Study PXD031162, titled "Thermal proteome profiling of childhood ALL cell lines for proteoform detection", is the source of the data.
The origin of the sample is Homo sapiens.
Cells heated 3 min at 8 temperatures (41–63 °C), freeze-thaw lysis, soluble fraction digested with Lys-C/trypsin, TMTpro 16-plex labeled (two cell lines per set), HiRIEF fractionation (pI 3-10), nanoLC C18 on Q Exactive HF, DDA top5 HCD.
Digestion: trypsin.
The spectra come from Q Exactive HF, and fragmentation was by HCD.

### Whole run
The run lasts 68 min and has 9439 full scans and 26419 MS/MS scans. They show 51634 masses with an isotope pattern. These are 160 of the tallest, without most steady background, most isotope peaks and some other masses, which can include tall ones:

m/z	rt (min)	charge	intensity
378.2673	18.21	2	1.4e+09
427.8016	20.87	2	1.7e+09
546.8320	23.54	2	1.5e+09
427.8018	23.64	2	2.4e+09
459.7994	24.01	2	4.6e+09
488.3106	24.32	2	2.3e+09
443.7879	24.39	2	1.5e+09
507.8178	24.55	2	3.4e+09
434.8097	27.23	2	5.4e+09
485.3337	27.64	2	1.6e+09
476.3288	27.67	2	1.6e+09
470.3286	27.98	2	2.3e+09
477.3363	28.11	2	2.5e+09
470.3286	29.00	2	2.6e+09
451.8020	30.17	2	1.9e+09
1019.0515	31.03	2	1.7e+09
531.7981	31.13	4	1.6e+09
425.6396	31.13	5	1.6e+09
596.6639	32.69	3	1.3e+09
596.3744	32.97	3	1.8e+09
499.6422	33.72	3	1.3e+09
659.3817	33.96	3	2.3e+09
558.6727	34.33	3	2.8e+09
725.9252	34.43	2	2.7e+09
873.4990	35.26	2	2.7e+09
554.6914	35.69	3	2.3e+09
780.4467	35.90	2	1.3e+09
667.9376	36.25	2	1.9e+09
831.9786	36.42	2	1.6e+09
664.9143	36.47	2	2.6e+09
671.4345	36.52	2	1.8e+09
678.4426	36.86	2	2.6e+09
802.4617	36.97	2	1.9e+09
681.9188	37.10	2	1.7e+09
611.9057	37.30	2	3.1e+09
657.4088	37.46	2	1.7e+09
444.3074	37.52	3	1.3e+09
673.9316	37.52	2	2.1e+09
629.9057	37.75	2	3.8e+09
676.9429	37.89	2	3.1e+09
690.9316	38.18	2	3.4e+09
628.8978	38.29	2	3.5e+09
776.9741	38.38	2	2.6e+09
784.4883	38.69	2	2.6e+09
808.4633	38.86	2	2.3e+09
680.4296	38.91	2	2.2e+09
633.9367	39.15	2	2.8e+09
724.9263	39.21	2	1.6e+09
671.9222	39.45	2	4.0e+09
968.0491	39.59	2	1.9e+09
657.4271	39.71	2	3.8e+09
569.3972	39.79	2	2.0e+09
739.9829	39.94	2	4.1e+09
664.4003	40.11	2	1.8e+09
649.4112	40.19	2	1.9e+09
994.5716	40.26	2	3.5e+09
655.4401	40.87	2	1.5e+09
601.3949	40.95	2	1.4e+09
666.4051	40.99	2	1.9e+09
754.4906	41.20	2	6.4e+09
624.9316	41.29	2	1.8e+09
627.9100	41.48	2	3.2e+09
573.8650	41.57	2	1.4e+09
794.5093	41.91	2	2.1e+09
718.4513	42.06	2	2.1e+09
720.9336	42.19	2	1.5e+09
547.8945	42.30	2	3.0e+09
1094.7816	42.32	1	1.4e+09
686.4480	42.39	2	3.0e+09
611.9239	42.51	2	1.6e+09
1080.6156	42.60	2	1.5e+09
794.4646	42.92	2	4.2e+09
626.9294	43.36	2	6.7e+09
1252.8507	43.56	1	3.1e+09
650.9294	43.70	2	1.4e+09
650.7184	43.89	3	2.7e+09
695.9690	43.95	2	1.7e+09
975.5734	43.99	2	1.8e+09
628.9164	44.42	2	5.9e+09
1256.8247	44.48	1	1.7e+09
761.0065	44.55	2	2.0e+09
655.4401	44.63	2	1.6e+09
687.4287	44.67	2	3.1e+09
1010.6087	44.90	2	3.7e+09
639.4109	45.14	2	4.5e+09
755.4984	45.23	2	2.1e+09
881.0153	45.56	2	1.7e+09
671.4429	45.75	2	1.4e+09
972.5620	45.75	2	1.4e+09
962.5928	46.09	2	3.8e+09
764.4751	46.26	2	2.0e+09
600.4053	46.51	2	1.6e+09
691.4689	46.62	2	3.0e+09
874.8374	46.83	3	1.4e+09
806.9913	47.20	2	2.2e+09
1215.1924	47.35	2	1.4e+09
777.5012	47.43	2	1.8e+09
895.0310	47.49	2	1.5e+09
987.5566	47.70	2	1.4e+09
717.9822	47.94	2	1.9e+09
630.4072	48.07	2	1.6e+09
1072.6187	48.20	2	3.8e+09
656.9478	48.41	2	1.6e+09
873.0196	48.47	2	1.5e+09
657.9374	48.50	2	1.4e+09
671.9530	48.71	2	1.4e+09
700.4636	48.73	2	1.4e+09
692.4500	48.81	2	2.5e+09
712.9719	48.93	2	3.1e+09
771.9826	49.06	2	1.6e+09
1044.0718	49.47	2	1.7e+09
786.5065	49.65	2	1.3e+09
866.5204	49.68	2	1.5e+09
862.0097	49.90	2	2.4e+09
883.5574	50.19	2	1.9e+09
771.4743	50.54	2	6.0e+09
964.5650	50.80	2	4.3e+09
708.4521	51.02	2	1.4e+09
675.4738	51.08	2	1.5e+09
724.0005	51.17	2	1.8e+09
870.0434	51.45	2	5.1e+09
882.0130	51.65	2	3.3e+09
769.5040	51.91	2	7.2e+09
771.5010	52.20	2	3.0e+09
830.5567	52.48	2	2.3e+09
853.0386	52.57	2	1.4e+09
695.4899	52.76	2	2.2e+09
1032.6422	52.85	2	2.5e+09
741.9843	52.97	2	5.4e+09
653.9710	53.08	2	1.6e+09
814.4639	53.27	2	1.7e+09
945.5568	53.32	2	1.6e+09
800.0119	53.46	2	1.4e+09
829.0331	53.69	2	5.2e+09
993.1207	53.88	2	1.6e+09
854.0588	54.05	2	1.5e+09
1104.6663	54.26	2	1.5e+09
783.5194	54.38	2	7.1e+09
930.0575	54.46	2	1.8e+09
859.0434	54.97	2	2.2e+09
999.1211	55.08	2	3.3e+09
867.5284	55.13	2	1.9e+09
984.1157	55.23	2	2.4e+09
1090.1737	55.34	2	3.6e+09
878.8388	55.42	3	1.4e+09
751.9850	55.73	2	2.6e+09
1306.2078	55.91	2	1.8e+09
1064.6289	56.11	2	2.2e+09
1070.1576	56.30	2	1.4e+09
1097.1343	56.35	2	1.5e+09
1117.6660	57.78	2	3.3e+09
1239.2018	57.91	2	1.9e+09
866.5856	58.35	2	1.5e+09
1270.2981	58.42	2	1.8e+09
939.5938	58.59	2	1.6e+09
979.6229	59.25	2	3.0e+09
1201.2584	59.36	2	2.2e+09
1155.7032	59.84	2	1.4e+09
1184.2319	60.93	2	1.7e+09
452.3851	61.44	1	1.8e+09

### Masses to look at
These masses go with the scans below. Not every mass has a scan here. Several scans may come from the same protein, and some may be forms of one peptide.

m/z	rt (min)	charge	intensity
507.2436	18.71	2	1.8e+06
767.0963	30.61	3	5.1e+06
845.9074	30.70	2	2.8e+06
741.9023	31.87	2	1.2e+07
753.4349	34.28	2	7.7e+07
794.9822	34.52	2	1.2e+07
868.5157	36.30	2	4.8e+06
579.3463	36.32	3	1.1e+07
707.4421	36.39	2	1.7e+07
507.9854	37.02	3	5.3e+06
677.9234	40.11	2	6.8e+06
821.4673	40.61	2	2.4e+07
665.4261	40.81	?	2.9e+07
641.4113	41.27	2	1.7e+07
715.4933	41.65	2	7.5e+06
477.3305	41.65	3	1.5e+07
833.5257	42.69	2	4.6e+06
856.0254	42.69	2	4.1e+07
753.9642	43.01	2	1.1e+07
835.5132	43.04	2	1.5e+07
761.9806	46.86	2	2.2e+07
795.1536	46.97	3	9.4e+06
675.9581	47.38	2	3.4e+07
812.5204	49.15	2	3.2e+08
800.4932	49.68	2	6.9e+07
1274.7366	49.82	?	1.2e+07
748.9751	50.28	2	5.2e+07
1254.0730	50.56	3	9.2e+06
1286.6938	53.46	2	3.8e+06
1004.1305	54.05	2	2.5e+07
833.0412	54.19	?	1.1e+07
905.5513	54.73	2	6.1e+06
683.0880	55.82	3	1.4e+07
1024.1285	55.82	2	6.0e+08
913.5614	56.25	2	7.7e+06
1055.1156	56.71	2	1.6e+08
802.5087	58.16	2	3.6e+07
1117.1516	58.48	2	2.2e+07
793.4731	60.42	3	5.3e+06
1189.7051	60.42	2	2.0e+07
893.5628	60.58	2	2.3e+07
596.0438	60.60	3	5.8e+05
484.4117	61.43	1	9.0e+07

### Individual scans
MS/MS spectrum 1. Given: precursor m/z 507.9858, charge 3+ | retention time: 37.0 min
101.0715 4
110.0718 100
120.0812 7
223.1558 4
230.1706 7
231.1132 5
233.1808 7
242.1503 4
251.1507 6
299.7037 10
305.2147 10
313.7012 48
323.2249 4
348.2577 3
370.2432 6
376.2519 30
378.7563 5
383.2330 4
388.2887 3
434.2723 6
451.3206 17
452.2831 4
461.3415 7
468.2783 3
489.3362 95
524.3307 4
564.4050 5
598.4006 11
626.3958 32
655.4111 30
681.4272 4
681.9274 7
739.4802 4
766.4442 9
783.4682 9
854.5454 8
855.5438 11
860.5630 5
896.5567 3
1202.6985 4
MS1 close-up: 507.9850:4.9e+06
Likeliest peptide: [TMTpro]-ALHLQFGK[TMTpro] (confident)
Protein: Bifunctional UDP-N-acetylglucosamine 2-epimerase/N-acetylmannosamine kinase (GNE, Q9Y223)
Fragment annotation: immonium H = 110.0718, b2 = 489.3362, b3++ = 313.7012, b3 = 626.3958, b1 = 376.2519, y3 = 655.4111, y1 = 451.3206, a3 = 598.4006, tag ion = 305.2147, y4-NH3 = 766.4442, y4 = 783.4682, a2 = 461.3415, immonium F = 120.0812, int. LH = 251.1507, b4++ = 370.2432, b5++ = 434.2723, b4 = 739.4802, immonium Q = 101.0715, int. LQ = 242.1503, int. LH-CO = 223.1558, y5 = 896.5567, a1 = 348.2577

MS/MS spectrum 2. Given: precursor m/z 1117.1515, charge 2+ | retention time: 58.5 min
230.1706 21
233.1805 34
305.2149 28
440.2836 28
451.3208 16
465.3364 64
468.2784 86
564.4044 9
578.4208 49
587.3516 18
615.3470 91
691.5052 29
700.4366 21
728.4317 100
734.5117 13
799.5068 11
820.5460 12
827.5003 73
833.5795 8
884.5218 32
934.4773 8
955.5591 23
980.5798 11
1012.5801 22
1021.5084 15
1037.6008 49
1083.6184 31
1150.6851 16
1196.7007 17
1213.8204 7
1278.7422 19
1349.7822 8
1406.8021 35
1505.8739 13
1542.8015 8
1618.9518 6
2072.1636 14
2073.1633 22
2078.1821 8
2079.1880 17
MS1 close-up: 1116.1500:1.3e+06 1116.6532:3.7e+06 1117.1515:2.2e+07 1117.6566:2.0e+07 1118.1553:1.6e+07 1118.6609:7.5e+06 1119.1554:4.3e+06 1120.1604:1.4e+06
Likeliest peptide: unassigned

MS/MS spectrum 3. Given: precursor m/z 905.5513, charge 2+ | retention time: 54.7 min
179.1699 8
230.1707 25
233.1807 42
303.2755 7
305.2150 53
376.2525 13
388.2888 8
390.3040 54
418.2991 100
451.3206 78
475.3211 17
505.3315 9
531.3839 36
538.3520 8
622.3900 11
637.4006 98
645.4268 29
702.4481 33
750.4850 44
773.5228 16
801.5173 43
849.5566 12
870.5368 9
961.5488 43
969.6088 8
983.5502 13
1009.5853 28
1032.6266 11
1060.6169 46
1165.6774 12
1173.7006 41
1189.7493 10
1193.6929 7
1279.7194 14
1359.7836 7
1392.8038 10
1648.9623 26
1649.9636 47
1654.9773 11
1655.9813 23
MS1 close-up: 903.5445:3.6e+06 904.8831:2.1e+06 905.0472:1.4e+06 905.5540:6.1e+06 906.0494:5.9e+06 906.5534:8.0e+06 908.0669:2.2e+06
Likeliest peptide: [TMTpro]-ILNGVC[Carbamidomethyl]VIWK[TMTpro] (confident)
Protein: Core-binding factor subunit beta (CBFB, Q13951)
Fragment annotation: b1 = 418.2991, y2 = 637.4006, y1 = 451.3206, a1 = 390.3040, tag ion = 305.2150, b7 = 1060.6169, y3 = 750.4850, b6 = 961.5488, b5 = 801.5173, b8 = 1173.7006, b2 = 531.3839, b4 = 702.4481, b3 = 645.4268, y5 = 1009.5853, a5 = 773.5228, y8 = 1279.7194, y7 = 1165.6774, y4 = 849.5566, a7 = 1032.6266, y9 = 1392.8038, b9 = 1359.7836

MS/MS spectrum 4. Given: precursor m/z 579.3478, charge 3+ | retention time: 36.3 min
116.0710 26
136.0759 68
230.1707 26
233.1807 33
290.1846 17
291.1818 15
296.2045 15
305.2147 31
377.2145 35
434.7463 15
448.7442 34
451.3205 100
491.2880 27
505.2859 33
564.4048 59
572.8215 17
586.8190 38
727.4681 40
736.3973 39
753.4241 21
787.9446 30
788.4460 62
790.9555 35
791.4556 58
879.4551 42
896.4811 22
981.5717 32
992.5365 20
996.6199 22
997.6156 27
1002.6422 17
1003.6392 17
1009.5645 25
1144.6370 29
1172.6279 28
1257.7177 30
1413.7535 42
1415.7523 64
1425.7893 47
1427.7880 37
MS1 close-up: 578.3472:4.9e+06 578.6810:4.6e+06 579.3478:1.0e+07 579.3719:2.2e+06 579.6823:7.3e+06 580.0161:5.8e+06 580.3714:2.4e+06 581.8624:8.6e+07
Likeliest peptide: [TMTpro]-RYEE[Methyl]IYLK[TMTpro] (fairly confident)
Protein: Retinoblastoma-associated protein (RB1, P06400)
Fragment annotation: y1 = 451.3205, immonium Y = 136.0759, y2 = 564.4048, b4-NH3 = 879.4551, y3 = 727.4681, b3-NH3 = 736.3973, b6++ = 586.8190, b3++ = 377.2145, b4++ = 448.7442, b5++ = 505.2859, a5 = 981.5717, tag ion = 305.2147, y7-H2O = 1257.7177, a6 = 1144.6370, b6 = 1172.6279, b5 = 1009.5645, b4 = 896.4811, b3 = 753.4241, b5-NH3 = 992.5365

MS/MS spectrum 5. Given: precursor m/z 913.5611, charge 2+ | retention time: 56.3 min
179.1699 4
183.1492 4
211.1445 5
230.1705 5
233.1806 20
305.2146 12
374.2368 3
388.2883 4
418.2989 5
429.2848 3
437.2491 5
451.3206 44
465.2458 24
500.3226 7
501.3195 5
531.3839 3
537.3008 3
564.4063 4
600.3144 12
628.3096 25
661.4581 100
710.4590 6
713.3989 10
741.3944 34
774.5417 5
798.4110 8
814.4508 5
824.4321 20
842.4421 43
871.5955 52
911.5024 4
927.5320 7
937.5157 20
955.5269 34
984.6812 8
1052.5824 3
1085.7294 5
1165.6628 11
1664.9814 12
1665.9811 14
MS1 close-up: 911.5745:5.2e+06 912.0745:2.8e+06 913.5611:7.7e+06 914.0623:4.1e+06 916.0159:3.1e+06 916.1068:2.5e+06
Likeliest peptide: [TMTpro]-C[Carbamidomethyl]YLTLPLPLK[TMTpro] (confident)
Protein: Ubiquitin carboxyl-terminal hydrolase 4 (USP4, Q13107)
Fragment annotation: y3 = 661.4581, y5 = 871.5955, y1 = 451.3206, b4 = 842.4421, b5 = 955.5269, b3 = 741.3944, b2 = 628.3096, b1 = 465.2458, b4-H2O = 824.4321, b5-H2O = 937.5157, a2 = 600.3144, tag ion = 305.2146, b7 = 1165.6628, a3 = 713.3989, y6 = 984.6812, a5 = 927.5320, y4 = 774.5417, a4 = 814.4508, int. LP = 211.1445, y7 = 1085.7294, a1 = 437.2491, int. LP-CO = 183.1492, y2 = 564.4063, b6 = 1052.5824

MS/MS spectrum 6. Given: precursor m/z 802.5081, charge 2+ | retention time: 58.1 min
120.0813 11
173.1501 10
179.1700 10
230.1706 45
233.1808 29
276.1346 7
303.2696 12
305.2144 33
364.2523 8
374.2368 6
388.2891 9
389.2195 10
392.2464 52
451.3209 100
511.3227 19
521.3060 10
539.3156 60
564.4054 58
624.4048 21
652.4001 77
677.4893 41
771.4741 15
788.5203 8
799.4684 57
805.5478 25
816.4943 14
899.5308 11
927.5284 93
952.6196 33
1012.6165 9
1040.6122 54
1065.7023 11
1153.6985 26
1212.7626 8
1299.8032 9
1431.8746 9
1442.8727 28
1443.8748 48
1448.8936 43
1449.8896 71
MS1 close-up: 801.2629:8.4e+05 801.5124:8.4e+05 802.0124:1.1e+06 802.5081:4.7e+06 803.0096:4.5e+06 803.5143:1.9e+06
Likeliest peptide: [TMTpro]-SFLFQLLK[TMTpro] (confident)
Protein: Cyclin-dependent kinase 5 (CDK5, Q00535)
Fragment annotation: y1 = 451.3209, b5 = 927.5284, b3 = 652.4001, b2 = 539.3156, y2 = 564.4054, b4 = 799.4684, b6 = 1040.6122, b1 = 392.2464, y3 = 677.4893, tag ion = 305.2144, y5 = 952.6196, b7 = 1153.6985, y4 = 805.5478, a3 = 624.4048, a2 = 511.3227, a4 = 771.4741, immonium F = 120.0813, a5 = 899.5308, y6 = 1065.7023, b2-H2O = 521.3060, int. LFQ = 389.2195, a6 = 1012.6165, y7 = 1212.7626, y4-NH3 = 788.5203, a1 = 364.2523, int. FQ = 276.1346

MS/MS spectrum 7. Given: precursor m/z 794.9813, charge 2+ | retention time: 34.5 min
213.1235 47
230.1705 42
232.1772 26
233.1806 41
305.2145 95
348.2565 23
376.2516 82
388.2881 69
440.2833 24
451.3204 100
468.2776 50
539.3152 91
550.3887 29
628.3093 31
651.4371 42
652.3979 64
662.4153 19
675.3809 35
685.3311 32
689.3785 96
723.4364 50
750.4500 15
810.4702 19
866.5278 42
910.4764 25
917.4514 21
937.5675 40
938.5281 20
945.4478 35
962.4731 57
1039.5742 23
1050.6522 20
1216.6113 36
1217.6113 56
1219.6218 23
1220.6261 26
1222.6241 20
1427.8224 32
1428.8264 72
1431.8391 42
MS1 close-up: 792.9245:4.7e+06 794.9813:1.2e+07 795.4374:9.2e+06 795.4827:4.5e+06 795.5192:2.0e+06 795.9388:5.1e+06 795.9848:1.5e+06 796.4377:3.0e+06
Likeliest peptide: [TMTpro]-AYIASQTVK[TMTpro] (confident)
Protein: Proteasome subunit beta type-5 (PSMB5, P28074)
Fragment annotation: y1 = 451.3204, tag ion = 305.2145, b2 = 539.3152, b1 = 376.2516, b3 = 652.3979, b4 = 723.4364, y3 = 651.4371, y5 = 866.5278, y6 = 937.5675, y2 = 550.3887, a1 = 348.2565, b7 = 1039.5742, y7 = 1050.6522, b6 = 938.5281, b5 = 810.4702

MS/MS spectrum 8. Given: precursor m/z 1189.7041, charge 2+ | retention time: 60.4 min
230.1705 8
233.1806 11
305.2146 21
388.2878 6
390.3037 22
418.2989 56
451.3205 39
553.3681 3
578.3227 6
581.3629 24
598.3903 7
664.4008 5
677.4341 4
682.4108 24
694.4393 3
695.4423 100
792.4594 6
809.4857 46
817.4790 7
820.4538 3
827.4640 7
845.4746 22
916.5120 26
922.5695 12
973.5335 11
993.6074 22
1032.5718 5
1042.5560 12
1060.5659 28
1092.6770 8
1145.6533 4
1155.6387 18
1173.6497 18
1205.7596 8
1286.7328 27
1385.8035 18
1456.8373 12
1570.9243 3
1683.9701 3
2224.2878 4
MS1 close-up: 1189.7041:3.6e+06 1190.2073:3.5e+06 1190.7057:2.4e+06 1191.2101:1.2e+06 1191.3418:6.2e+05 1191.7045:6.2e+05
Likeliest peptide: [TMTpro]-IYTYAGSILVAINPFK[TMTpro] (confident)
Protein: Unconventional myosin-IXb (MYO9B, Q13459)
Fragment annotation: y3 = 695.4423, b1 = 418.2989, y4 = 809.4857, y1 = 451.3205, b7 = 1060.5659, b9 = 1286.7328, b5 = 916.5120, b3 = 682.4108, b2 = 581.3629, a1 = 390.3037, y6 = 993.6074, b4 = 845.4746, tag ion = 305.2146, b8 = 1173.6497, b8-H2O = 1155.6387, b10 = 1385.8035, b7-H2O = 1042.5560, y5 = 922.5695, b11 = 1456.8373, b6 = 973.5335, y8 = 1205.7596, y7 = 1092.6770, y2 = 598.3903, b4-H2O = 827.4640, a4 = 817.4790, y4-NH3 = 792.4594, b3-H2O = 664.4008, a7 = 1032.5718, y3-H2O = 677.4341, a8 = 1145.6533, y10-H2O++ = 694.4393, b13 = 1683.9701, a2 = 553.3681

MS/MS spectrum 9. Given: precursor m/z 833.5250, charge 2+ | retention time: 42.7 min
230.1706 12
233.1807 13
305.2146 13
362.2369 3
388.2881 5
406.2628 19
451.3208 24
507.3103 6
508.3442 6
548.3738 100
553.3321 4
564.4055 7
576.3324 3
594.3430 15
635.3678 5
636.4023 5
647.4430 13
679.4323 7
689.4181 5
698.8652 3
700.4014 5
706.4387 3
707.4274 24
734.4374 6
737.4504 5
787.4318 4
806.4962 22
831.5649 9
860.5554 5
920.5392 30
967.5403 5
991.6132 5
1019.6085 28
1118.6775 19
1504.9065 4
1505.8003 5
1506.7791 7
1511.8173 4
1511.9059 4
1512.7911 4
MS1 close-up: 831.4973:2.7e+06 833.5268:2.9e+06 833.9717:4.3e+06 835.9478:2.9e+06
Likeliest peptide: [TMTpro]-TTSLVNVVPK[TMTpro] (confident)
Protein: Cyclin-dependent kinase 5 (CDK5, Q00535)
Fragment annotation: y2 = 548.3738, b6 = 920.5392, b7 = 1019.6085, y1 = 451.3208, b4 = 707.4274, b5 = 806.4962, b1 = 406.2628, b8 = 1118.6775, b3 = 594.3430, tag ion = 305.2146, y3 = 647.4430, a4 = 679.4323, b2 = 507.3103, a7 = 991.6132, b4-H2O = 689.4181, y5 = 860.5554, b3-H2O = 576.3324

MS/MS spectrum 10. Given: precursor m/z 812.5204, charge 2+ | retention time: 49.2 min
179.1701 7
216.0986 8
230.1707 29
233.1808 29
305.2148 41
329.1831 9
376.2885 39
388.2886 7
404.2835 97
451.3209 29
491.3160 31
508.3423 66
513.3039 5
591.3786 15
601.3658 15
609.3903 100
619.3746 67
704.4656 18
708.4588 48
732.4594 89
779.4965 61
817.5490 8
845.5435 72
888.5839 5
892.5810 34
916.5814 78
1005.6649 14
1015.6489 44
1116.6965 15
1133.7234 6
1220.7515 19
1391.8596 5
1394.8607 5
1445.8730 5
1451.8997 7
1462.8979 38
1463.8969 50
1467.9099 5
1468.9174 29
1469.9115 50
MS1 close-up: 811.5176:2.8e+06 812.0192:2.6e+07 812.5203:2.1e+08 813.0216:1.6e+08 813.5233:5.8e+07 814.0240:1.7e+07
Likeliest peptide: [TMTpro]-VSQLLAVTGK[TMTpro] (confident)
Protein: Core-binding factor subunit beta (CBFB, Q13951)
Fragment annotation: y3 = 609.3903, b1 = 404.2835, b4 = 732.4594, b6 = 916.5814, b5 = 845.5435, b3 = 619.3746, y2 = 508.3423, y5 = 779.4965, y4 = 708.4588, b7 = 1015.6489, tag ion = 305.2148, a1 = 376.2885, y6 = 892.5810, b2 = 491.3160, y1 = 451.3209, y9 = 1220.7515, a4 = 704.4656, b8 = 1116.6965, b3-H2O = 601.3658, a3 = 591.3786, y7 = 1005.6649, int. SQL = 329.1831, int. SQ = 216.0986, a5 = 817.5490, y8 = 1133.7234, a6 = 888.5839

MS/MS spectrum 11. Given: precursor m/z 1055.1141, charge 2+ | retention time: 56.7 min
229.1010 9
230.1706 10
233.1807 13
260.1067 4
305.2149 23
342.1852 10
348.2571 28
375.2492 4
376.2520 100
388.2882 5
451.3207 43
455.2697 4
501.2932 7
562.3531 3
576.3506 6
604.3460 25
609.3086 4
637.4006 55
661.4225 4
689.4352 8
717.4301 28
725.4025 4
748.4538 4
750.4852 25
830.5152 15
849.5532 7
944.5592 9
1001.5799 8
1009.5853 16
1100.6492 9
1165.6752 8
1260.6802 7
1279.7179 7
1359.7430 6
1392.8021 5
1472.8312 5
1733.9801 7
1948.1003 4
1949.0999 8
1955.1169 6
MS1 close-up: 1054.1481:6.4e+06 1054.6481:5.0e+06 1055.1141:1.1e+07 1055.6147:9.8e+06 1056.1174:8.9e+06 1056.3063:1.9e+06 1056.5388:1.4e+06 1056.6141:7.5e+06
Relative to scan 3, this peptide measures about 299.13 Da heavier. The peaks in common include scan 3's y1, y2, y3, y4, y5, y7, y8 and y9. Moved by the same mass: that scan's b1 to 717.4301 (b4 here), b2 to 830.5152 (b5 here), b3 to 944.5592 (b6 here), b4 to 1001.5799 (b7 here), b5 to 1100.6492 (b8 here).
Likeliest peptide: [TMTpro]-APMILNGVC[Carbamidomethyl]VIWK[TMTpro] (confident)
Protein: Core-binding factor subunit beta (CBFB, Q13951)
Fragment annotation: b1 = 376.2520, y2 = 637.4006, y1 = 451.3207, b4 = 717.4301, a1 = 348.2571, y3 = 750.4852, b3 = 604.3460, tag ion = 305.2149, y5 = 1009.5853, b5 = 830.5152, int. PMI = 342.1852, b8 = 1100.6492, int. PM = 229.1010, b6 = 944.5592, a4 = 689.4352, b7 = 1001.5799, y7 = 1165.6752, y8 = 1279.7179, b9 = 1260.6802, y4 = 849.5532, y12 = 1733.9801, a3 = 576.3506, b10 = 1359.7430, b11 = 1472.8312, y9 = 1392.8021, int. PMIL = 455.2697, int. VC[Carbamidomethyl] = 260.1067

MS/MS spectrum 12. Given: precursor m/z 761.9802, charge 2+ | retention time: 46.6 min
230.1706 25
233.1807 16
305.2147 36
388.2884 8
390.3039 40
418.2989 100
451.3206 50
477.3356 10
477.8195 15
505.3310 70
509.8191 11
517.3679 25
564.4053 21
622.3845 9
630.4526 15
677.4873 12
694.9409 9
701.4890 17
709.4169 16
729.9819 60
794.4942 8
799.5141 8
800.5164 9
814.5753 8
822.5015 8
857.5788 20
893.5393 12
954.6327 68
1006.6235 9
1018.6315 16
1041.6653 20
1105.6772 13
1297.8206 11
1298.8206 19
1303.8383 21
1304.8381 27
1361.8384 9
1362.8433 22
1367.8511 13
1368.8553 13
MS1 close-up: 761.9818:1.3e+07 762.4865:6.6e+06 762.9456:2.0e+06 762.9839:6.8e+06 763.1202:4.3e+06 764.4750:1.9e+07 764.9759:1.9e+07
Likeliest peptide: [TMTpro]-LSPPM[Oxidation]LLK[TMTpro] (confident)
Protein: Retinoblastoma-associated protein (RB1, P06400)
Fragment annotation: b1 = 418.2989, b2 = 505.3310, y6-CH4SO = 954.6327, parent-CH4SO++ = 729.9819, y1 = 451.3206, a1 = 390.3039, tag ion = 305.2147, y2 = 564.4053, y7-CH4SO = 1041.6653, y5-CH4SO = 857.5788, y6 = 1018.6315, y6-CH4SO++ = 477.8195, y3 = 677.4873, y6++ = 509.8191, a2 = 477.3356

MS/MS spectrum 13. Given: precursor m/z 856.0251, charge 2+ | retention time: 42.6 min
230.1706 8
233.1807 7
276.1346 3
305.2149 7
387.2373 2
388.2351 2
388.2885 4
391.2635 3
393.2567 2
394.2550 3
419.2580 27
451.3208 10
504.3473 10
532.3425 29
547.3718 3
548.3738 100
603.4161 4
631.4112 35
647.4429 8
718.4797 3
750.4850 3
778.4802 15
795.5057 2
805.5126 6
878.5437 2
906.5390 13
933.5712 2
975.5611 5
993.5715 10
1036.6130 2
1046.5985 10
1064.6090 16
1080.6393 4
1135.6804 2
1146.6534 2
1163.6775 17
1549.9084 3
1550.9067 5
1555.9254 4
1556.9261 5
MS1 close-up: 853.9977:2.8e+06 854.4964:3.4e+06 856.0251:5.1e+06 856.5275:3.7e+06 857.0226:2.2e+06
Likeliest peptide: [TMTpro]-NIVFQSAVPK[TMTpro] (confident)
Protein: ADP-ribosylation factor-binding protein GGA1 (GGA1, Q9UJY5)
Fragment annotation: y2 = 548.3738, b3 = 631.4112, b2 = 532.3425, b1 = 419.2580, b8 = 1163.6775, b7 = 1064.6090, b4 = 778.4802, b5 = 906.5390, a2 = 504.3473, b6 = 993.5715, b7-H2O = 1046.5985, y1 = 451.3208, y3 = 647.4429, tag ion = 305.2149, y5 = 805.5126, b6-H2O = 975.5611, a3 = 603.4161, y7 = 1080.6393, y4 = 718.4797, a4 = 750.4850, a1 = 391.2635, int. FQ = 276.1346, y5-H2O++ = 394.2550, y6 = 933.5712, a8 = 1135.6804, a7 = 1036.6130, a5 = 878.5437, b8-NH3 = 1146.6534

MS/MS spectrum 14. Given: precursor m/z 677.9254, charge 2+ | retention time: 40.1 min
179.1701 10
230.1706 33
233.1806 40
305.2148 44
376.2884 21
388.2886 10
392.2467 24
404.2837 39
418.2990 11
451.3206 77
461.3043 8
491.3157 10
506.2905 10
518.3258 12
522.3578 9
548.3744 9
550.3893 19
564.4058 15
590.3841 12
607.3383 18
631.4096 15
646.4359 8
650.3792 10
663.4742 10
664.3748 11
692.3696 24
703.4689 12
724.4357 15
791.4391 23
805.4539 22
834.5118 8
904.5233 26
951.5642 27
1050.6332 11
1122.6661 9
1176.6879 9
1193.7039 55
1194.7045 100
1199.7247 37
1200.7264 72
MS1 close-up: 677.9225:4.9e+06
Likeliest peptide: [TMTpro]-VGGLC[Carbamidomethyl]LK[TMTpro] (confident)
Protein: Serologically defined colon cancer antigen 8 (SDCCAG8, Q86SQ7)
Fragment annotation: y1 = 451.3206, tag ion = 305.2148, b1 = 404.2837, y6 = 951.5642, b6 = 904.5233, b5 = 791.4391, a1 = 376.2884, y2 = 564.4058, b4 = 631.4096, y3 = 724.4357, b3 = 518.3258, b2 = 461.3043

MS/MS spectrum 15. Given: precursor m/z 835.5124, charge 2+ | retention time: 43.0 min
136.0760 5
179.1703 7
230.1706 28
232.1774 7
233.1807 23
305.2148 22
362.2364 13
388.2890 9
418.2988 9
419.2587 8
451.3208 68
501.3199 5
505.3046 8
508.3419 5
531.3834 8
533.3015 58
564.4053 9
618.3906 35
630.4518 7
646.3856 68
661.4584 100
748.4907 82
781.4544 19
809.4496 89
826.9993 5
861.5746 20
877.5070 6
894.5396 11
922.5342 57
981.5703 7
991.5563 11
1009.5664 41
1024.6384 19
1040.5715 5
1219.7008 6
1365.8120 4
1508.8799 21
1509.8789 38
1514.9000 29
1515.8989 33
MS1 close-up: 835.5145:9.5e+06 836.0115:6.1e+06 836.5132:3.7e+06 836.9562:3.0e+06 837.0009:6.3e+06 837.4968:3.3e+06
Likeliest peptide: [TMTpro]-GGNIYISPLK[TMTpro] (confident)
Protein: Retinoblastoma-associated protein (RB1, P06400)
Fragment annotation: y3 = 661.4584, b5 = 809.4496, y4 = 748.4907, b4 = 646.3856, y1 = 451.3208, b3 = 533.3015, b6 = 922.5342, b7 = 1009.5664, a4 = 618.3906, tag ion = 305.2148, y5 = 861.5746, y6 = 1024.6384, a5 = 781.4544, b1 = 362.2364, b7-H2O = 991.5563, a6 = 894.5396, y2 = 564.4053, b2 = 419.2587, a3 = 505.3046, a7 = 981.5703, b9 = 1219.7008, parent-NH3++ = 826.9993, immonium Y = 136.0760

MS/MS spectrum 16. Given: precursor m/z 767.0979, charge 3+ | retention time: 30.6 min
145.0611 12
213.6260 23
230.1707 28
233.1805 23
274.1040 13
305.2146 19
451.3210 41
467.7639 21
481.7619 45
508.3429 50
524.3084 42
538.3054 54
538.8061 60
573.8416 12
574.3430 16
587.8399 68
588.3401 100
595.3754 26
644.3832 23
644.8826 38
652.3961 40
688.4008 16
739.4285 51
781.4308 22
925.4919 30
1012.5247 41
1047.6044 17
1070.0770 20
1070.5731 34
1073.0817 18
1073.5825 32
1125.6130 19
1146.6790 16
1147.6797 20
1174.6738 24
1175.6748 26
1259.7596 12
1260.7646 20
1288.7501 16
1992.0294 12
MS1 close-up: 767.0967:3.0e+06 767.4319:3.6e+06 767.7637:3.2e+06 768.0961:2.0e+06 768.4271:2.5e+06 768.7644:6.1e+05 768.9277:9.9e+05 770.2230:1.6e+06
Likeliest peptide: [TMTpro]-RVNQC[Carbamidomethyl]IVISGESGSGK[TMTpro] (confident)
Protein: Unconventional myosin-IXb (MYO9B, Q13459)
Fragment annotation: b7++ = 587.8399, b6++ M+1 = 538.8061, b6++ = 538.3054, y5 = 739.4285, y2 = 508.3429, b5++ = 481.7619, y8 = 1012.5247, y1 = 451.3210, y4 = 652.3961, y7 = 925.4919, y3 = 595.3754, b7 M+1 = 1175.6748, b7 = 1174.6738, b8++ = 644.3832, a7 M+1 = 1147.6797, tag ion = 305.2146, y9 = 1125.6130, a7 = 1146.6790, int. SGE = 274.1040, int. SG = 145.0611

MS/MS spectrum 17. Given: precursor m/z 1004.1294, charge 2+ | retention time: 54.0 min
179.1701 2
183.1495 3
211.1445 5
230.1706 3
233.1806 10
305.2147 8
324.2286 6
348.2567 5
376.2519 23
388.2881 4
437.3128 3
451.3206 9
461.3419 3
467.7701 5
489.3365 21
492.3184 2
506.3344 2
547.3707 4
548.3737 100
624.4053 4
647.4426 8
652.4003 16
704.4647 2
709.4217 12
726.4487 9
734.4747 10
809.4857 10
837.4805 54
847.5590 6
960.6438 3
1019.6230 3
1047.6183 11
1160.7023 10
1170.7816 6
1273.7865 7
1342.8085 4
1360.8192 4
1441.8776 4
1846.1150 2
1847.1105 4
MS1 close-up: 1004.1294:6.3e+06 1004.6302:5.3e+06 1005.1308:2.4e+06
Likeliest peptide: [TMTpro]-ALYGQPLLLSVPK[TMTpro] (confident)
Protein: Ubiquitin carboxyl-terminal hydrolase 4 (USP4, Q13107)
Fragment annotation: y2 = 548.3737, b5 = 837.4805, b1 = 376.2519, b2 = 489.3365, b3 = 652.4003, b4 = 709.4217, b7 = 1047.6183, b8 = 1160.7023, y4 = 734.4747, a5 = 809.4857, y1 = 451.3206, y3 = 647.4426, tag ion = 305.2147, b9 = 1273.7865, y5 = 847.5590, int. PLL = 324.2286, y8 = 1170.7816, a1 = 348.2567, int. PL = 211.1445, a3 = 624.4053, b11-H2O = 1441.8776, b10-H2O = 1342.8085, b10 = 1360.8192, int. PL-CO = 183.1495, a2 = 461.3419, y6 = 960.6438, int. PLLL = 437.3128, a7 = 1019.6230

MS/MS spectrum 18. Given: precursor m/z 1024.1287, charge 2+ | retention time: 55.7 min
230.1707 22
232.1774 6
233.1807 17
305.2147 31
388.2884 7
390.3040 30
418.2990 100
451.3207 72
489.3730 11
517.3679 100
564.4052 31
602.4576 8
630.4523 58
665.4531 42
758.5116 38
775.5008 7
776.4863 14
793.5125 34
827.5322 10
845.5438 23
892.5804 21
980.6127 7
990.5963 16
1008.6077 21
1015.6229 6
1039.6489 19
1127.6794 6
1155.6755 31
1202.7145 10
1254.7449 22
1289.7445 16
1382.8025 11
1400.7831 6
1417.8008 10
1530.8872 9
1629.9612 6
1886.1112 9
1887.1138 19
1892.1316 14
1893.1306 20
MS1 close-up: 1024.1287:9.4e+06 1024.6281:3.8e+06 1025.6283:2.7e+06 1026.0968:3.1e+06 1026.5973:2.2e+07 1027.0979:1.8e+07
Likeliest peptide: [TMTpro]-LVIQSYFVQTLK[TMTpro] (confident)
Protein: Intraflagellar transport protein 25 homolog (IFT25, Q9Y547)
Fragment annotation: b1 = 418.2990, b2 = 517.3679, y1 = 451.3207, b3 = 630.4523, y3 = 665.4531, b4 = 758.5116, y4 = 793.5125, tag ion = 305.2147, b7 = 1155.6755, y2 = 564.4052, a1 = 390.3040, b5 = 845.5438, b8 = 1254.7449, y5 = 892.5804, b6 = 1008.6077, y6 = 1039.6489, y8 = 1289.7445, b6-H2O = 990.5963, y4-NH3 = 776.4863, b9 = 1382.8025, a2 = 489.3730, y7 = 1202.7145, y9 = 1417.8008, b5-H2O = 827.5322, y10 = 1530.8872, a3 = 602.4576, y4-H2O = 775.5008, a6 = 980.6127, parent-NH3++ = 1015.6229, y9-NH3 = 1400.7831, y11 = 1629.9612, a7 = 1127.6794

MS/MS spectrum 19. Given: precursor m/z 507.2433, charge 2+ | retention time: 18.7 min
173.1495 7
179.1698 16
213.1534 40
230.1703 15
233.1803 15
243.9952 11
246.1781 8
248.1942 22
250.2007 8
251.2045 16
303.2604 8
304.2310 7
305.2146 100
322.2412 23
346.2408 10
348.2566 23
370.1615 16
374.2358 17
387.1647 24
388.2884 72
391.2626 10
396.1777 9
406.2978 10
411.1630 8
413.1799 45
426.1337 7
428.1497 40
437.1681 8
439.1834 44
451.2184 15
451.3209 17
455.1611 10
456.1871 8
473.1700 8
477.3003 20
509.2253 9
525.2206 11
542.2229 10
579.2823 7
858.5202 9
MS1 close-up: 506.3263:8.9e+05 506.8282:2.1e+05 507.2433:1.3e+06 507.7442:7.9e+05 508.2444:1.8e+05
Likeliest peptide: unknown

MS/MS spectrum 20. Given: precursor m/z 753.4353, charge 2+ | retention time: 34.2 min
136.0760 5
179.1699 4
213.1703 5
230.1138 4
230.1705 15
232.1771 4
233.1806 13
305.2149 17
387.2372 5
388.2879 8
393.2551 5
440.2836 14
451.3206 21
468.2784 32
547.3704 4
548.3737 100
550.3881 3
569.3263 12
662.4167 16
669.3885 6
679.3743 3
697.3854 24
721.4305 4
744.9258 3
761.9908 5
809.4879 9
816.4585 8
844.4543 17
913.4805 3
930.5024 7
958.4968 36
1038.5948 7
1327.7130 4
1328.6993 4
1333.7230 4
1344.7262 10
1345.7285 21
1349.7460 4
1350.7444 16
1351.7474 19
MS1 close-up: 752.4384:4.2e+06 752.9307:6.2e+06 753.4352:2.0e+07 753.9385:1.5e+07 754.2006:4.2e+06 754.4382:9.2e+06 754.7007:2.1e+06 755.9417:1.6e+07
Likeliest peptide: [TMTpro]-YTQFNPK[TMTpro] (confident)
Protein: Bifunctional UDP-N-acetylglucosamine 2-epimerase/N-acetylmannosamine kinase (GNE, Q9Y223)
Fragment annotation: y2 = 548.3737, b5 = 958.4968, b1 = 468.2784, b3 = 697.3854, y1 = 451.3206, tag ion = 305.2149, b4 = 844.4543, y3 = 662.4167, a1 = 440.2836, b2 = 569.3263, y4 = 809.4879, a4 = 816.4585, a5 = 930.5024, y6 = 1038.5948, a3 = 669.3885, immonium Y = 136.0760, int. TQ = 230.1138, parent-NH3++ = 744.9258, b3-H2O = 679.3743

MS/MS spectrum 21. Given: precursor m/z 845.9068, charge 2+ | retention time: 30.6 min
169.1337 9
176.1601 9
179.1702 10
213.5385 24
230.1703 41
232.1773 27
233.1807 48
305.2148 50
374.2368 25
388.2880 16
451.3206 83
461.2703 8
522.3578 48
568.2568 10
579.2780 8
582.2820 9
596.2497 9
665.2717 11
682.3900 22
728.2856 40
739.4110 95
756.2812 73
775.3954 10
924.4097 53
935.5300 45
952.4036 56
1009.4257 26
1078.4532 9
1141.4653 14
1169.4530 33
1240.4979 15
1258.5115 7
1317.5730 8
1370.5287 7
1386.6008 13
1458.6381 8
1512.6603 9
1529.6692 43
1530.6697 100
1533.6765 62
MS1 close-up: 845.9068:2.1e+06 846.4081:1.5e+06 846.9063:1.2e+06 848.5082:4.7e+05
Likeliest peptide: no peptide assigned

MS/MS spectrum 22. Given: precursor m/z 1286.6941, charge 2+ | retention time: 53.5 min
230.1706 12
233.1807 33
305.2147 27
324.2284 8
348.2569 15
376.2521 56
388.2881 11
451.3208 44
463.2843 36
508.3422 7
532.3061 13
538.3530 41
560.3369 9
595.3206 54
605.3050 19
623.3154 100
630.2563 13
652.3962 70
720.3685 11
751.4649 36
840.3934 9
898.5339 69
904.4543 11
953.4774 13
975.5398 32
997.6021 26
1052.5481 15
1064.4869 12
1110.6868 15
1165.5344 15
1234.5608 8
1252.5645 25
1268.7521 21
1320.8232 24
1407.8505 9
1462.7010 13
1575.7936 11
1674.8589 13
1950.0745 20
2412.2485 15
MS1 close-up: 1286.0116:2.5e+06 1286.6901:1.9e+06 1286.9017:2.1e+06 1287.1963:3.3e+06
Likeliest peptide: [TMTpro]-ASC[Carbamidomethyl]PPSC[Carbamidomethyl]TSPLLVFVNSK[TMTpro] (confident)
Protein: Diacylglycerol kinase delta (DGKD, Q16760)
Fragment annotation: b3 = 623.3154, y3 = 652.3962, y5 = 898.5339, b1 = 376.2521, a3 = 595.3206, y1 = 451.3208, y2 = 538.3530, b2 = 463.2843, y4 = 751.4649, y15++ = 975.5398, tag ion = 305.2147, y6 = 997.6021, b9 = 1252.5645, y9 = 1320.8232, y15 = 1950.0745, b3-H2O = 605.3050, a1 = 348.2569, b8 = 1165.5344, y7 = 1110.6868, b13 = 1674.8589, b11 = 1462.7010, int. PPSC[Carbamidomethyl]TS = 630.2563, b7 = 1064.4869, b12 = 1575.7936, b4 = 720.3685, b6 = 904.4543, y10 = 1407.8505, int. PLL = 324.2284, b9-H2O = 1234.5608

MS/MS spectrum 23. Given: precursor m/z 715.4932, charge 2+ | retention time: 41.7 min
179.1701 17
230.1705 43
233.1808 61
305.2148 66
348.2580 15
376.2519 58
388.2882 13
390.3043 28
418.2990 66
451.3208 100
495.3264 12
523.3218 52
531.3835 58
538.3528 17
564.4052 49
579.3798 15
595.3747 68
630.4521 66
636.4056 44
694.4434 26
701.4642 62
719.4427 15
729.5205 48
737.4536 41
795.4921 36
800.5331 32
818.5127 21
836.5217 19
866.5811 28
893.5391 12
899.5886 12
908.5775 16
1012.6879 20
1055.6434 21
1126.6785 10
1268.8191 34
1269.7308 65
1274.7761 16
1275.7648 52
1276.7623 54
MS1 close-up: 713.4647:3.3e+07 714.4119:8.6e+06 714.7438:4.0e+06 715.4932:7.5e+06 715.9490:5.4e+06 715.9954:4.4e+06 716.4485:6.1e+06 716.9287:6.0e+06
Likeliest peptide: [TMTpro]-ILVVHLK[TMTpro] (confident)
Protein: Ubiquitin carboxyl-terminal hydrolase 4 (USP4, Q13107)
Fragment annotation: y1 = 451.3208, b3 = 630.4521, b1 = 418.2990, tag ion = 305.2148, y3 = 701.4642, b2 = 531.3835, y2 = 564.4052, b4 = 729.5205, y4 = 800.5331, a1 = 390.3043, b5 = 866.5811, y6 = 1012.6879

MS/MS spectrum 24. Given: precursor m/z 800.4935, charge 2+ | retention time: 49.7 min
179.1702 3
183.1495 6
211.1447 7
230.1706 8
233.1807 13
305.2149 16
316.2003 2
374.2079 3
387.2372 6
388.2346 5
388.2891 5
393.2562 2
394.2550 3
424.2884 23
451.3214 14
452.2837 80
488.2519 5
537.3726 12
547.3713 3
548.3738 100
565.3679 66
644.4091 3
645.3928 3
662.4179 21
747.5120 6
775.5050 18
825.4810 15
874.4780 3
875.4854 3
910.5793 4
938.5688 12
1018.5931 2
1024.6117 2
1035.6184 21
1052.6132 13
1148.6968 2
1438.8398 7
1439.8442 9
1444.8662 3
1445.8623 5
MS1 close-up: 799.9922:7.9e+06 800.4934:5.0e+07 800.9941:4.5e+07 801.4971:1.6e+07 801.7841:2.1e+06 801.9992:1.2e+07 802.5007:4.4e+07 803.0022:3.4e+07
Likeliest peptide: [TMTpro]-FLPIYNPK[TMTpro] (confident)
Protein: Unconventional myosin-IXb (MYO9B, Q13459) (or a close relative)
Fragment annotation: y2 = 548.3738, b1 = 452.2837, b2 = 565.3679, a1 = 424.2884, y6 = 1035.6184, b3 = 662.4179, b4 = 775.5050, tag ion = 305.2149, y4 = 825.4810, y1 = 451.3214, b6 = 1052.6132, a2 = 537.3726, b5 = 938.5688, int. LP = 211.1447, int. LP-CO = 183.1495, a4 = 747.5120, int. PIYN = 488.2519, a5 = 910.5793, y3-NH3 = 645.3928, b3-H2O = 644.4091, int. PIY = 374.2079, y7 = 1148.6968, a6 = 1024.6117, y6-NH3 = 1018.5931

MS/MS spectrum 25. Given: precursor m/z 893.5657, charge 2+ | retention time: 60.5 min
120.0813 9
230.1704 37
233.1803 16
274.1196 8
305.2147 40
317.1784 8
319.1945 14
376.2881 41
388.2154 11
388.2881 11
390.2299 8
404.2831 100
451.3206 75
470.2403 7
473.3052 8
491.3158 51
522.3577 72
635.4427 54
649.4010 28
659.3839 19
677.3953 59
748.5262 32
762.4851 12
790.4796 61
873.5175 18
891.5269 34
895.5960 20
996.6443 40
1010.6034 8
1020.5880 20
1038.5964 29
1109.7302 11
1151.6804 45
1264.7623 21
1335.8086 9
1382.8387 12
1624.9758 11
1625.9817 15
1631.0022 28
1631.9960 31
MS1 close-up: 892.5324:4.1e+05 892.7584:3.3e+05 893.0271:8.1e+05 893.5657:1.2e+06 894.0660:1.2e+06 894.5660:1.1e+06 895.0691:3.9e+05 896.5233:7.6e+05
Likeliest peptide: [TMTpro]-VSWITFLLAK[TMTpro] (confident)
Protein: Retinoblastoma-associated protein (RB1, P06400)
Fragment annotation: b1 = 404.2831, y1 = 451.3206, y2 = 522.3577, b4 = 790.4796, b3 = 677.3953, y3 = 635.4427, b2 = 491.3158, b7 = 1151.6804, a1 = 376.2881, tag ion = 305.2147, y6 = 996.6443, b5 = 891.5269, y4 = 748.5262, b6 = 1038.5964, a3 = 649.4010, b8 = 1264.7623, b6-H2O = 1020.5880, y5 = 895.5960, b3-H2O = 659.3839, b5-H2O = 873.5175, a4 = 762.4851, y9 = 1382.8387, y7 = 1109.7302, immonium F = 120.0813, b9 = 1335.8086, int. SW = 274.1196, a6 = 1010.6034, b2-H2O = 473.3052

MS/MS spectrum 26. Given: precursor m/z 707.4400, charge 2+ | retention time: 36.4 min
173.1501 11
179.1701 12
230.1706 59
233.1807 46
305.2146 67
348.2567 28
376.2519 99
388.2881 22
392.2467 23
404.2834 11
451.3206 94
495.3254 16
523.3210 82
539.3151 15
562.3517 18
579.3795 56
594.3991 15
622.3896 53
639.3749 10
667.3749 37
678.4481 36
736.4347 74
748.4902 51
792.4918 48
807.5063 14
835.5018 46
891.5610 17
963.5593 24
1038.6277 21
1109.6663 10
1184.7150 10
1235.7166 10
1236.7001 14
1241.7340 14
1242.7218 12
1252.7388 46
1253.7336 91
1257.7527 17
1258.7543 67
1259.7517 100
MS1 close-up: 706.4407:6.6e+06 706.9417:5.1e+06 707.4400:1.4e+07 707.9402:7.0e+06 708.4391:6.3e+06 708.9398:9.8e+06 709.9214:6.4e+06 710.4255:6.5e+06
Likeliest peptide: [TMTpro]-AFVNVQK[TMTpro] (confident)
Protein: Ribosomal biogenesis factor (RBIS, Q8N0T1)
Fragment annotation: b1 = 376.2519, y1 = 451.3206, b2 = 523.3210, b4 = 736.4347, tag ion = 305.2146, y2 = 579.3795, b3 = 622.3896, y4 = 792.4918, b5 = 835.5018, y3 = 678.4481, a1 = 348.2567, b6 = 963.5593, y6 = 1038.6277, y2-NH3 = 562.3517, y5 = 891.5610, a2 = 495.3254, a3 = 594.3991, a5 = 807.5063

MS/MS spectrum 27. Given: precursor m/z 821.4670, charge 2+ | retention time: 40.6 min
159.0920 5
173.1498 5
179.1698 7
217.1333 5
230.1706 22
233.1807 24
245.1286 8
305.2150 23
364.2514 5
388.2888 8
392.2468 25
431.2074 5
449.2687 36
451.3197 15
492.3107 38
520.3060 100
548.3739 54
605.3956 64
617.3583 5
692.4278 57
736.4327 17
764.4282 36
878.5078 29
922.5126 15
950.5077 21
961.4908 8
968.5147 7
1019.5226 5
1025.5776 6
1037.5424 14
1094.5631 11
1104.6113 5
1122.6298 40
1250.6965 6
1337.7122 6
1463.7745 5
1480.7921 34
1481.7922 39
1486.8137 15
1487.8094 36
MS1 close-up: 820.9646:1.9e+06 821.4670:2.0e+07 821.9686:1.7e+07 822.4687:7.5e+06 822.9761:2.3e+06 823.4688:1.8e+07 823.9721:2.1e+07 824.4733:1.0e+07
Likeliest peptide: [TMTpro]-SGAPFWSGPK[TMTpro] (confident)
Protein: Ubiquitin-like modifier-activating enzyme 1 (UBA1, P22314)
Fragment annotation: b3 = 520.3060, y3 = 605.3956, y4 = 692.4278, y2 = 548.3739, y7 = 1122.6298, a3 = 492.3107, b2 = 449.2687, b5 = 764.4282, y5 = 878.5078, b1 = 392.2468, tag ion = 305.2150, b6 = 950.5077, a5 = 736.4327, a6 = 922.5126, y1 = 451.3197, b7 = 1037.5424, b8 = 1094.5631, int. PF = 245.1286, y9 = 1250.6965, y6 = 1025.5776, int. PF-CO = 217.1333, immonium W = 159.0920, int. PFW = 431.2074, b7-H2O = 1019.5226, b4 = 617.3583, a1 = 364.2514, y7-H2O = 1104.6113

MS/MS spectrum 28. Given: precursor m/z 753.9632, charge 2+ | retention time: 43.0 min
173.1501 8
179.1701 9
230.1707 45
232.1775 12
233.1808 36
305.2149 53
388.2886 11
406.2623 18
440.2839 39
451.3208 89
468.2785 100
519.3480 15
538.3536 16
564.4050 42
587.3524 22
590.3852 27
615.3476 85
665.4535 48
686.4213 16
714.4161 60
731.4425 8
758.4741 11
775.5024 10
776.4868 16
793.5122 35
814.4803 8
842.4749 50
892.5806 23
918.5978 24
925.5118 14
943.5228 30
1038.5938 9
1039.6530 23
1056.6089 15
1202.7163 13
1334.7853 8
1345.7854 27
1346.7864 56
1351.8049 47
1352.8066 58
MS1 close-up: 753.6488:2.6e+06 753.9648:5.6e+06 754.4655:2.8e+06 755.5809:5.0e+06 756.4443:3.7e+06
Against scan 18, this peptide measures about 540.33 Da lighter. Shared peaks include that scan's y1, y2, y3, y4, y5 and y6. Shifted by that mass: that scan's b6 to 468.2785 (b1 here), b7 to 615.3476 (b2 here), b8 to 714.4161 (b3 here), b9 to 842.4749 (b4 here).
Likeliest peptide: [TMTpro]-YFVQTLK[TMTpro] (confident)
Protein: Intraflagellar transport protein 25 homolog (IFT25, Q9Y547)
Fragment annotation: b1 = 468.2785, y1 = 451.3208, b2 = 615.3476, b3 = 714.4161, tag ion = 305.2149, b4 = 842.4749, y3 = 665.4535, y2 = 564.4050, a1 = 440.2839, y4 = 793.5122, b5 = 943.5228, y6 = 1039.6530, y5 = 892.5806, a2 = 587.3524, a3 = 686.4213, y4-NH3 = 776.4868, b6 = 1056.6089, b5-H2O = 925.5118, y4-H2O = 775.5024, b6-H2O = 1038.5938, a4 = 814.4803

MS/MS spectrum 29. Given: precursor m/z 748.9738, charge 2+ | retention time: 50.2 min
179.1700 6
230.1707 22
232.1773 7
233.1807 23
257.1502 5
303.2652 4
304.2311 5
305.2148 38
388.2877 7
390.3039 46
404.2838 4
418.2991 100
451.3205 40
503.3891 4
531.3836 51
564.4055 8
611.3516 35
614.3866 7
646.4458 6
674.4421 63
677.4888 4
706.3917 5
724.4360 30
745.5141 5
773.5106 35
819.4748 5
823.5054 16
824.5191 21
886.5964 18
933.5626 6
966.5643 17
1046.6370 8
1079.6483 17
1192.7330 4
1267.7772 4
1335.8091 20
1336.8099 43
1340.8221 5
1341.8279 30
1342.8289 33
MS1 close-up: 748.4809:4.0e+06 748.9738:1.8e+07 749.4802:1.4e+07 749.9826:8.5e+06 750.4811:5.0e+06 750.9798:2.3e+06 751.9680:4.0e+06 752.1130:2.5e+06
Likeliest peptide: [TMTpro]-IIE[Methyl]VLC[Carbamidomethyl]K[TMTpro] (fairly confident)
Protein: Retinoblastoma-associated protein (RB1, P06400)
Fragment annotation: b1 = 418.2991, b3 = 674.4421, b2 = 531.3836, a1 = 390.3039, y1 = 451.3205, tag ion = 305.2148, b4 = 773.5106, y2 = 611.3516, y3 = 724.4360, b5 = 886.5964, y5 = 966.5643, y6 = 1079.6483, y4 = 823.5054, a3 = 646.4458, a4 = 745.5141, int. IE[Methyl] = 257.1502, a2 = 503.3891

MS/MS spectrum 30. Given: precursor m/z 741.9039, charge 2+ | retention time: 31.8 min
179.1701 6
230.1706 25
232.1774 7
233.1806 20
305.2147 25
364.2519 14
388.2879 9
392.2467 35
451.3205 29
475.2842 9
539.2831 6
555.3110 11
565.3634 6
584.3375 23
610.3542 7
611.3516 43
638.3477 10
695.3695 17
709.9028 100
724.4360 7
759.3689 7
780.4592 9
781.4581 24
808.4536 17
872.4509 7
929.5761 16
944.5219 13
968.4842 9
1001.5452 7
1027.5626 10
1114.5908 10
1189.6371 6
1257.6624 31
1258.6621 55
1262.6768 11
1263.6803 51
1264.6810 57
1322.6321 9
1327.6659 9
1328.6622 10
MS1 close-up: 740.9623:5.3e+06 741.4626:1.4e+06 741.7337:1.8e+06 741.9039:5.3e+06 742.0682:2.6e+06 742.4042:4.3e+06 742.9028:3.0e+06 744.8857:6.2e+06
Likeliest peptide: [TMTpro]-SM[Oxidation]YGIC[Carbamidomethyl]K[TMTpro] (confident)
Protein: Retinoblastoma-associated protein (RB1, P06400)
Fragment annotation: parent-CH4SO++ = 709.9028, y2 = 611.3516, b1 = 392.2467, y1 = 451.3205, tag ion = 305.2147, y4 = 781.4581, b4-CH4SO = 695.3695, b5-CH4SO = 808.4536, a1 = 364.2519, y5 = 944.5219, y6-CH4SO = 1027.5626, b3-CH4SO = 638.3477, b2-CH4SO = 475.2842, b6-CH4SO = 968.4842, b4 = 759.3689, y3 = 724.4360, b5 = 872.4509, b2 = 539.2831

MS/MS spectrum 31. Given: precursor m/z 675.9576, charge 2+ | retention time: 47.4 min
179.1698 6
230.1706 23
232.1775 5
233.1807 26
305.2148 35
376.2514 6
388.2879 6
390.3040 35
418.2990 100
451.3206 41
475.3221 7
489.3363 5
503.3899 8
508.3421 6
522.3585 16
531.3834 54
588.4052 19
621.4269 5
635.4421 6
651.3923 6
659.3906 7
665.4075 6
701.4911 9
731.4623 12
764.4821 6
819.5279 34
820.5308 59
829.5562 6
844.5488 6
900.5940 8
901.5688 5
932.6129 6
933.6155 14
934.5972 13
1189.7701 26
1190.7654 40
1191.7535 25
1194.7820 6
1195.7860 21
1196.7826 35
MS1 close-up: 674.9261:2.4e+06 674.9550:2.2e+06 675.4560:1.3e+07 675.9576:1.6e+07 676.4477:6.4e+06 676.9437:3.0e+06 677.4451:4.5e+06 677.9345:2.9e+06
Likeliest peptide: [TMTpro]-LLPSLAK[TMTpro] picked at isotope +1 (confident)
Protein: Unconventional myosin-IXb (MYO9B, Q13459) (or a close relative)
Fragment annotation: b1 = 418.2990, y5 M+1 = 820.5308, b2 = 531.3834, y1 = 451.3206, a1 = 390.3040, tag ion = 305.2148, y5 = 819.5279, y2 = 522.3585, y6 M+1 = 933.6155, a2 = 503.3899, y6 = 932.6129, y3 = 635.4421

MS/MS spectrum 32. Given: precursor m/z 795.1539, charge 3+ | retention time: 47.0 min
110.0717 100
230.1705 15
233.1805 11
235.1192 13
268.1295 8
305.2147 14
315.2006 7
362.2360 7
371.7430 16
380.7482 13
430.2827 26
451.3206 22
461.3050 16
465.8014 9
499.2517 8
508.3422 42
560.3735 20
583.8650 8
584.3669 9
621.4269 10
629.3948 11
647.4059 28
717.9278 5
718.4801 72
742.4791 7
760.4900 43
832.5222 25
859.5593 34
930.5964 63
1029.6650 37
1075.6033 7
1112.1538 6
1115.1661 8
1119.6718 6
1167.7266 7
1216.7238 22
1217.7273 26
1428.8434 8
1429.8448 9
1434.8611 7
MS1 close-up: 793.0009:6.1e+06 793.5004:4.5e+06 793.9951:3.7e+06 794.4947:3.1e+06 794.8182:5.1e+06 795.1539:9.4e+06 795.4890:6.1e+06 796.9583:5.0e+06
Likeliest peptide: [TMTpro]-GVVSLVAVHPSTVNPLGK[TMTpro] picked at isotope +1 (confident)
Protein: Transcription factor Dp-1 (TFDP1, Q14186)
Fragment annotation: immonium H = 110.0717, y4 = 718.4801, b7 = 930.5964, b5 = 760.4900, y2 = 508.3422, b8 = 1029.6650, b6 = 859.5593, b4 = 647.4059, y9 M+1 = 1217.7273, y5 = 832.5222, y1 = 451.3206, y9 = 1216.7238, b3 = 560.3735, b2 = 461.3050, tag ion = 305.2147, int. HP = 235.1192, b4-H2O = 629.3948, y3 = 621.4269, b9++ M+1 = 584.3669, b9++ = 583.8650, int. PSTVN = 499.2517, b5-H2O = 742.4791, b1 = 362.2360, y8 = 1119.6718, y11-H2O++ = 717.9278

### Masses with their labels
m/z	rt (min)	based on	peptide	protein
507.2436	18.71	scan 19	no label	-
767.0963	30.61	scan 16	[TMTpro]-RVNQC[Carbamidomethyl]IVISGESGSGK[TMTpro]	MYO9B
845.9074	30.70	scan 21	no label	-
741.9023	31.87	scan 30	[TMTpro]-SM[Oxidation]YGIC[Carbamidomethyl]K[TMTpro]	RB1
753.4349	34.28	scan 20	[TMTpro]-YTQFNPK[TMTpro]	GNE
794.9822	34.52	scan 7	[TMTpro]-AYIASQTVK[TMTpro]	PSMB5
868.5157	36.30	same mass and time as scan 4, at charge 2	[TMTpro]-RYEE[Methyl]IYLK[TMTpro]	RB1
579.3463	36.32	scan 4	[TMTpro]-RYEE[Methyl]IYLK[TMTpro]	RB1
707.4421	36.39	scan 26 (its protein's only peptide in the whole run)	[TMTpro]-AFVNVQK[TMTpro]	RBIS (rests on one peptide)
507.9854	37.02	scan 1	[TMTpro]-ALHLQFGK[TMTpro]	GNE
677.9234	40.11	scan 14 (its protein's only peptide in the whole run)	[TMTpro]-VGGLC[Carbamidomethyl]LK[TMTpro]	SDCCAG8 (rests on one peptide)
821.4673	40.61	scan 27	[TMTpro]-SGAPFWSGPK[TMTpro]	UBA1
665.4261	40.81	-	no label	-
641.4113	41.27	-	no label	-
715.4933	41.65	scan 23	[TMTpro]-ILVVHLK[TMTpro]	USP4
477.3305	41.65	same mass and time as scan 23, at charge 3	[TMTpro]-ILVVHLK[TMTpro]	USP4
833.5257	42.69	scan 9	[TMTpro]-TTSLVNVVPK[TMTpro]	CDK5
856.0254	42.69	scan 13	[TMTpro]-NIVFQSAVPK[TMTpro]	GGA1
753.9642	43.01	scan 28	[TMTpro]-YFVQTLK[TMTpro]	IFT25
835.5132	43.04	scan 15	[TMTpro]-GGNIYISPLK[TMTpro]	RB1
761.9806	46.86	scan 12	[TMTpro]-LSPPM[Oxidation]LLK[TMTpro]	RB1
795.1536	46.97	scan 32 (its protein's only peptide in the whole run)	[TMTpro]-GVVSLVAVHPSTVNPLGK[TMTpro] picked at isotope +1	TFDP1 (rests on one peptide)
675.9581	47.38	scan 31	[TMTpro]-LLPSLAK[TMTpro] picked at isotope +1	MYO9B (or a close relative)
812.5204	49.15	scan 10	[TMTpro]-VSQLLAVTGK[TMTpro]	CBFB
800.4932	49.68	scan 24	[TMTpro]-FLPIYNPK[TMTpro]	MYO9B (or a close relative)
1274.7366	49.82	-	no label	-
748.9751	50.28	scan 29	[TMTpro]-IIE[Methyl]VLC[Carbamidomethyl]K[TMTpro]	RB1
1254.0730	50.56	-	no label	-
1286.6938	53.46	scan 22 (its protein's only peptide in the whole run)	[TMTpro]-ASC[Carbamidomethyl]PPSC[Carbamidomethyl]TSPLLVFVNSK[TMTpro]	DGKD (rests on one peptide)
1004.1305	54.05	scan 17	[TMTpro]-ALYGQPLLLSVPK[TMTpro]	USP4
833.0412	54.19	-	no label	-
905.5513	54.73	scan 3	[TMTpro]-ILNGVC[Carbamidomethyl]VIWK[TMTpro]	CBFB
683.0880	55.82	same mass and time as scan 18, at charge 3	[TMTpro]-LVIQSYFVQTLK[TMTpro]	IFT25
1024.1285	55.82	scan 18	[TMTpro]-LVIQSYFVQTLK[TMTpro]	IFT25
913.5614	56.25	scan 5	[TMTpro]-C[Carbamidomethyl]YLTLPLPLK[TMTpro]	USP4
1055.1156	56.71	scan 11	[TMTpro]-APMILNGVC[Carbamidomethyl]VIWK[TMTpro]	CBFB
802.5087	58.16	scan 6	[TMTpro]-SFLFQLLK[TMTpro]	CDK5
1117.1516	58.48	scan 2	no label	-
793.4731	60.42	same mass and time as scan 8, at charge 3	[TMTpro]-IYTYAGSILVAINPFK[TMTpro]	MYO9B
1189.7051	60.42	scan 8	[TMTpro]-IYTYAGSILVAINPFK[TMTpro]	MYO9B
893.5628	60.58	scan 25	[TMTpro]-VSWITFLLAK[TMTpro]	RB1
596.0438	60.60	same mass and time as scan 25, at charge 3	[TMTpro]-VSWITFLLAK[TMTpro]	RB1
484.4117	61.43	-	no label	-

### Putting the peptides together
- Scans 1 and 20: 2 peptides of Bifunctional UDP-N-acetylglucosamine 2-epimerase/N-acetylmannosamine kinase (GNE, Q9Y223). These scans cover residues 346-353 and 434-440 of its 722 residues.
- Scans 3, 10 and 11: 3 peptides of Core-binding factor subunit beta (CBFB, Q13951). These scans cover residues 99-111 and 168-177 of its 182 residues.
- Scans 4, 12, 15, 25, 29 and 30: 6 peptides of Retinoblastoma-associated protein (RB1, P06400). These scans cover residues 193-202, 229-236, 273-279, 320-327, 707-713 and 801-810 of its 928 residues.
- Scans 5, 17 and 23: 3 peptides of Ubiquitin carboxyl-terminal hydrolase 4 (USP4, Q13107). These scans cover residues 475-484, 599-611 and 820-826 of its 963 residues.
- Scans 6 and 9: 2 peptides of Cyclin-dependent kinase 5 (CDK5, Q00535). These scans cover residues 105-112 and 245-254 of its 292 residues.
- Scans 8, 16, 24 and 31: 4 peptides of Unconventional myosin-IXb (MYO9B, Q13459). These scans cover residues 175-198, 230-245 and 1363-1369 of its 2157 residues. 2 of the peptides could also come from a close relative.
- Scans 18 and 28: 2 peptides of Intraflagellar transport protein 25 homolog (IFT25, Q9Y547). These scans cover residues 62-73 of its 144 residues.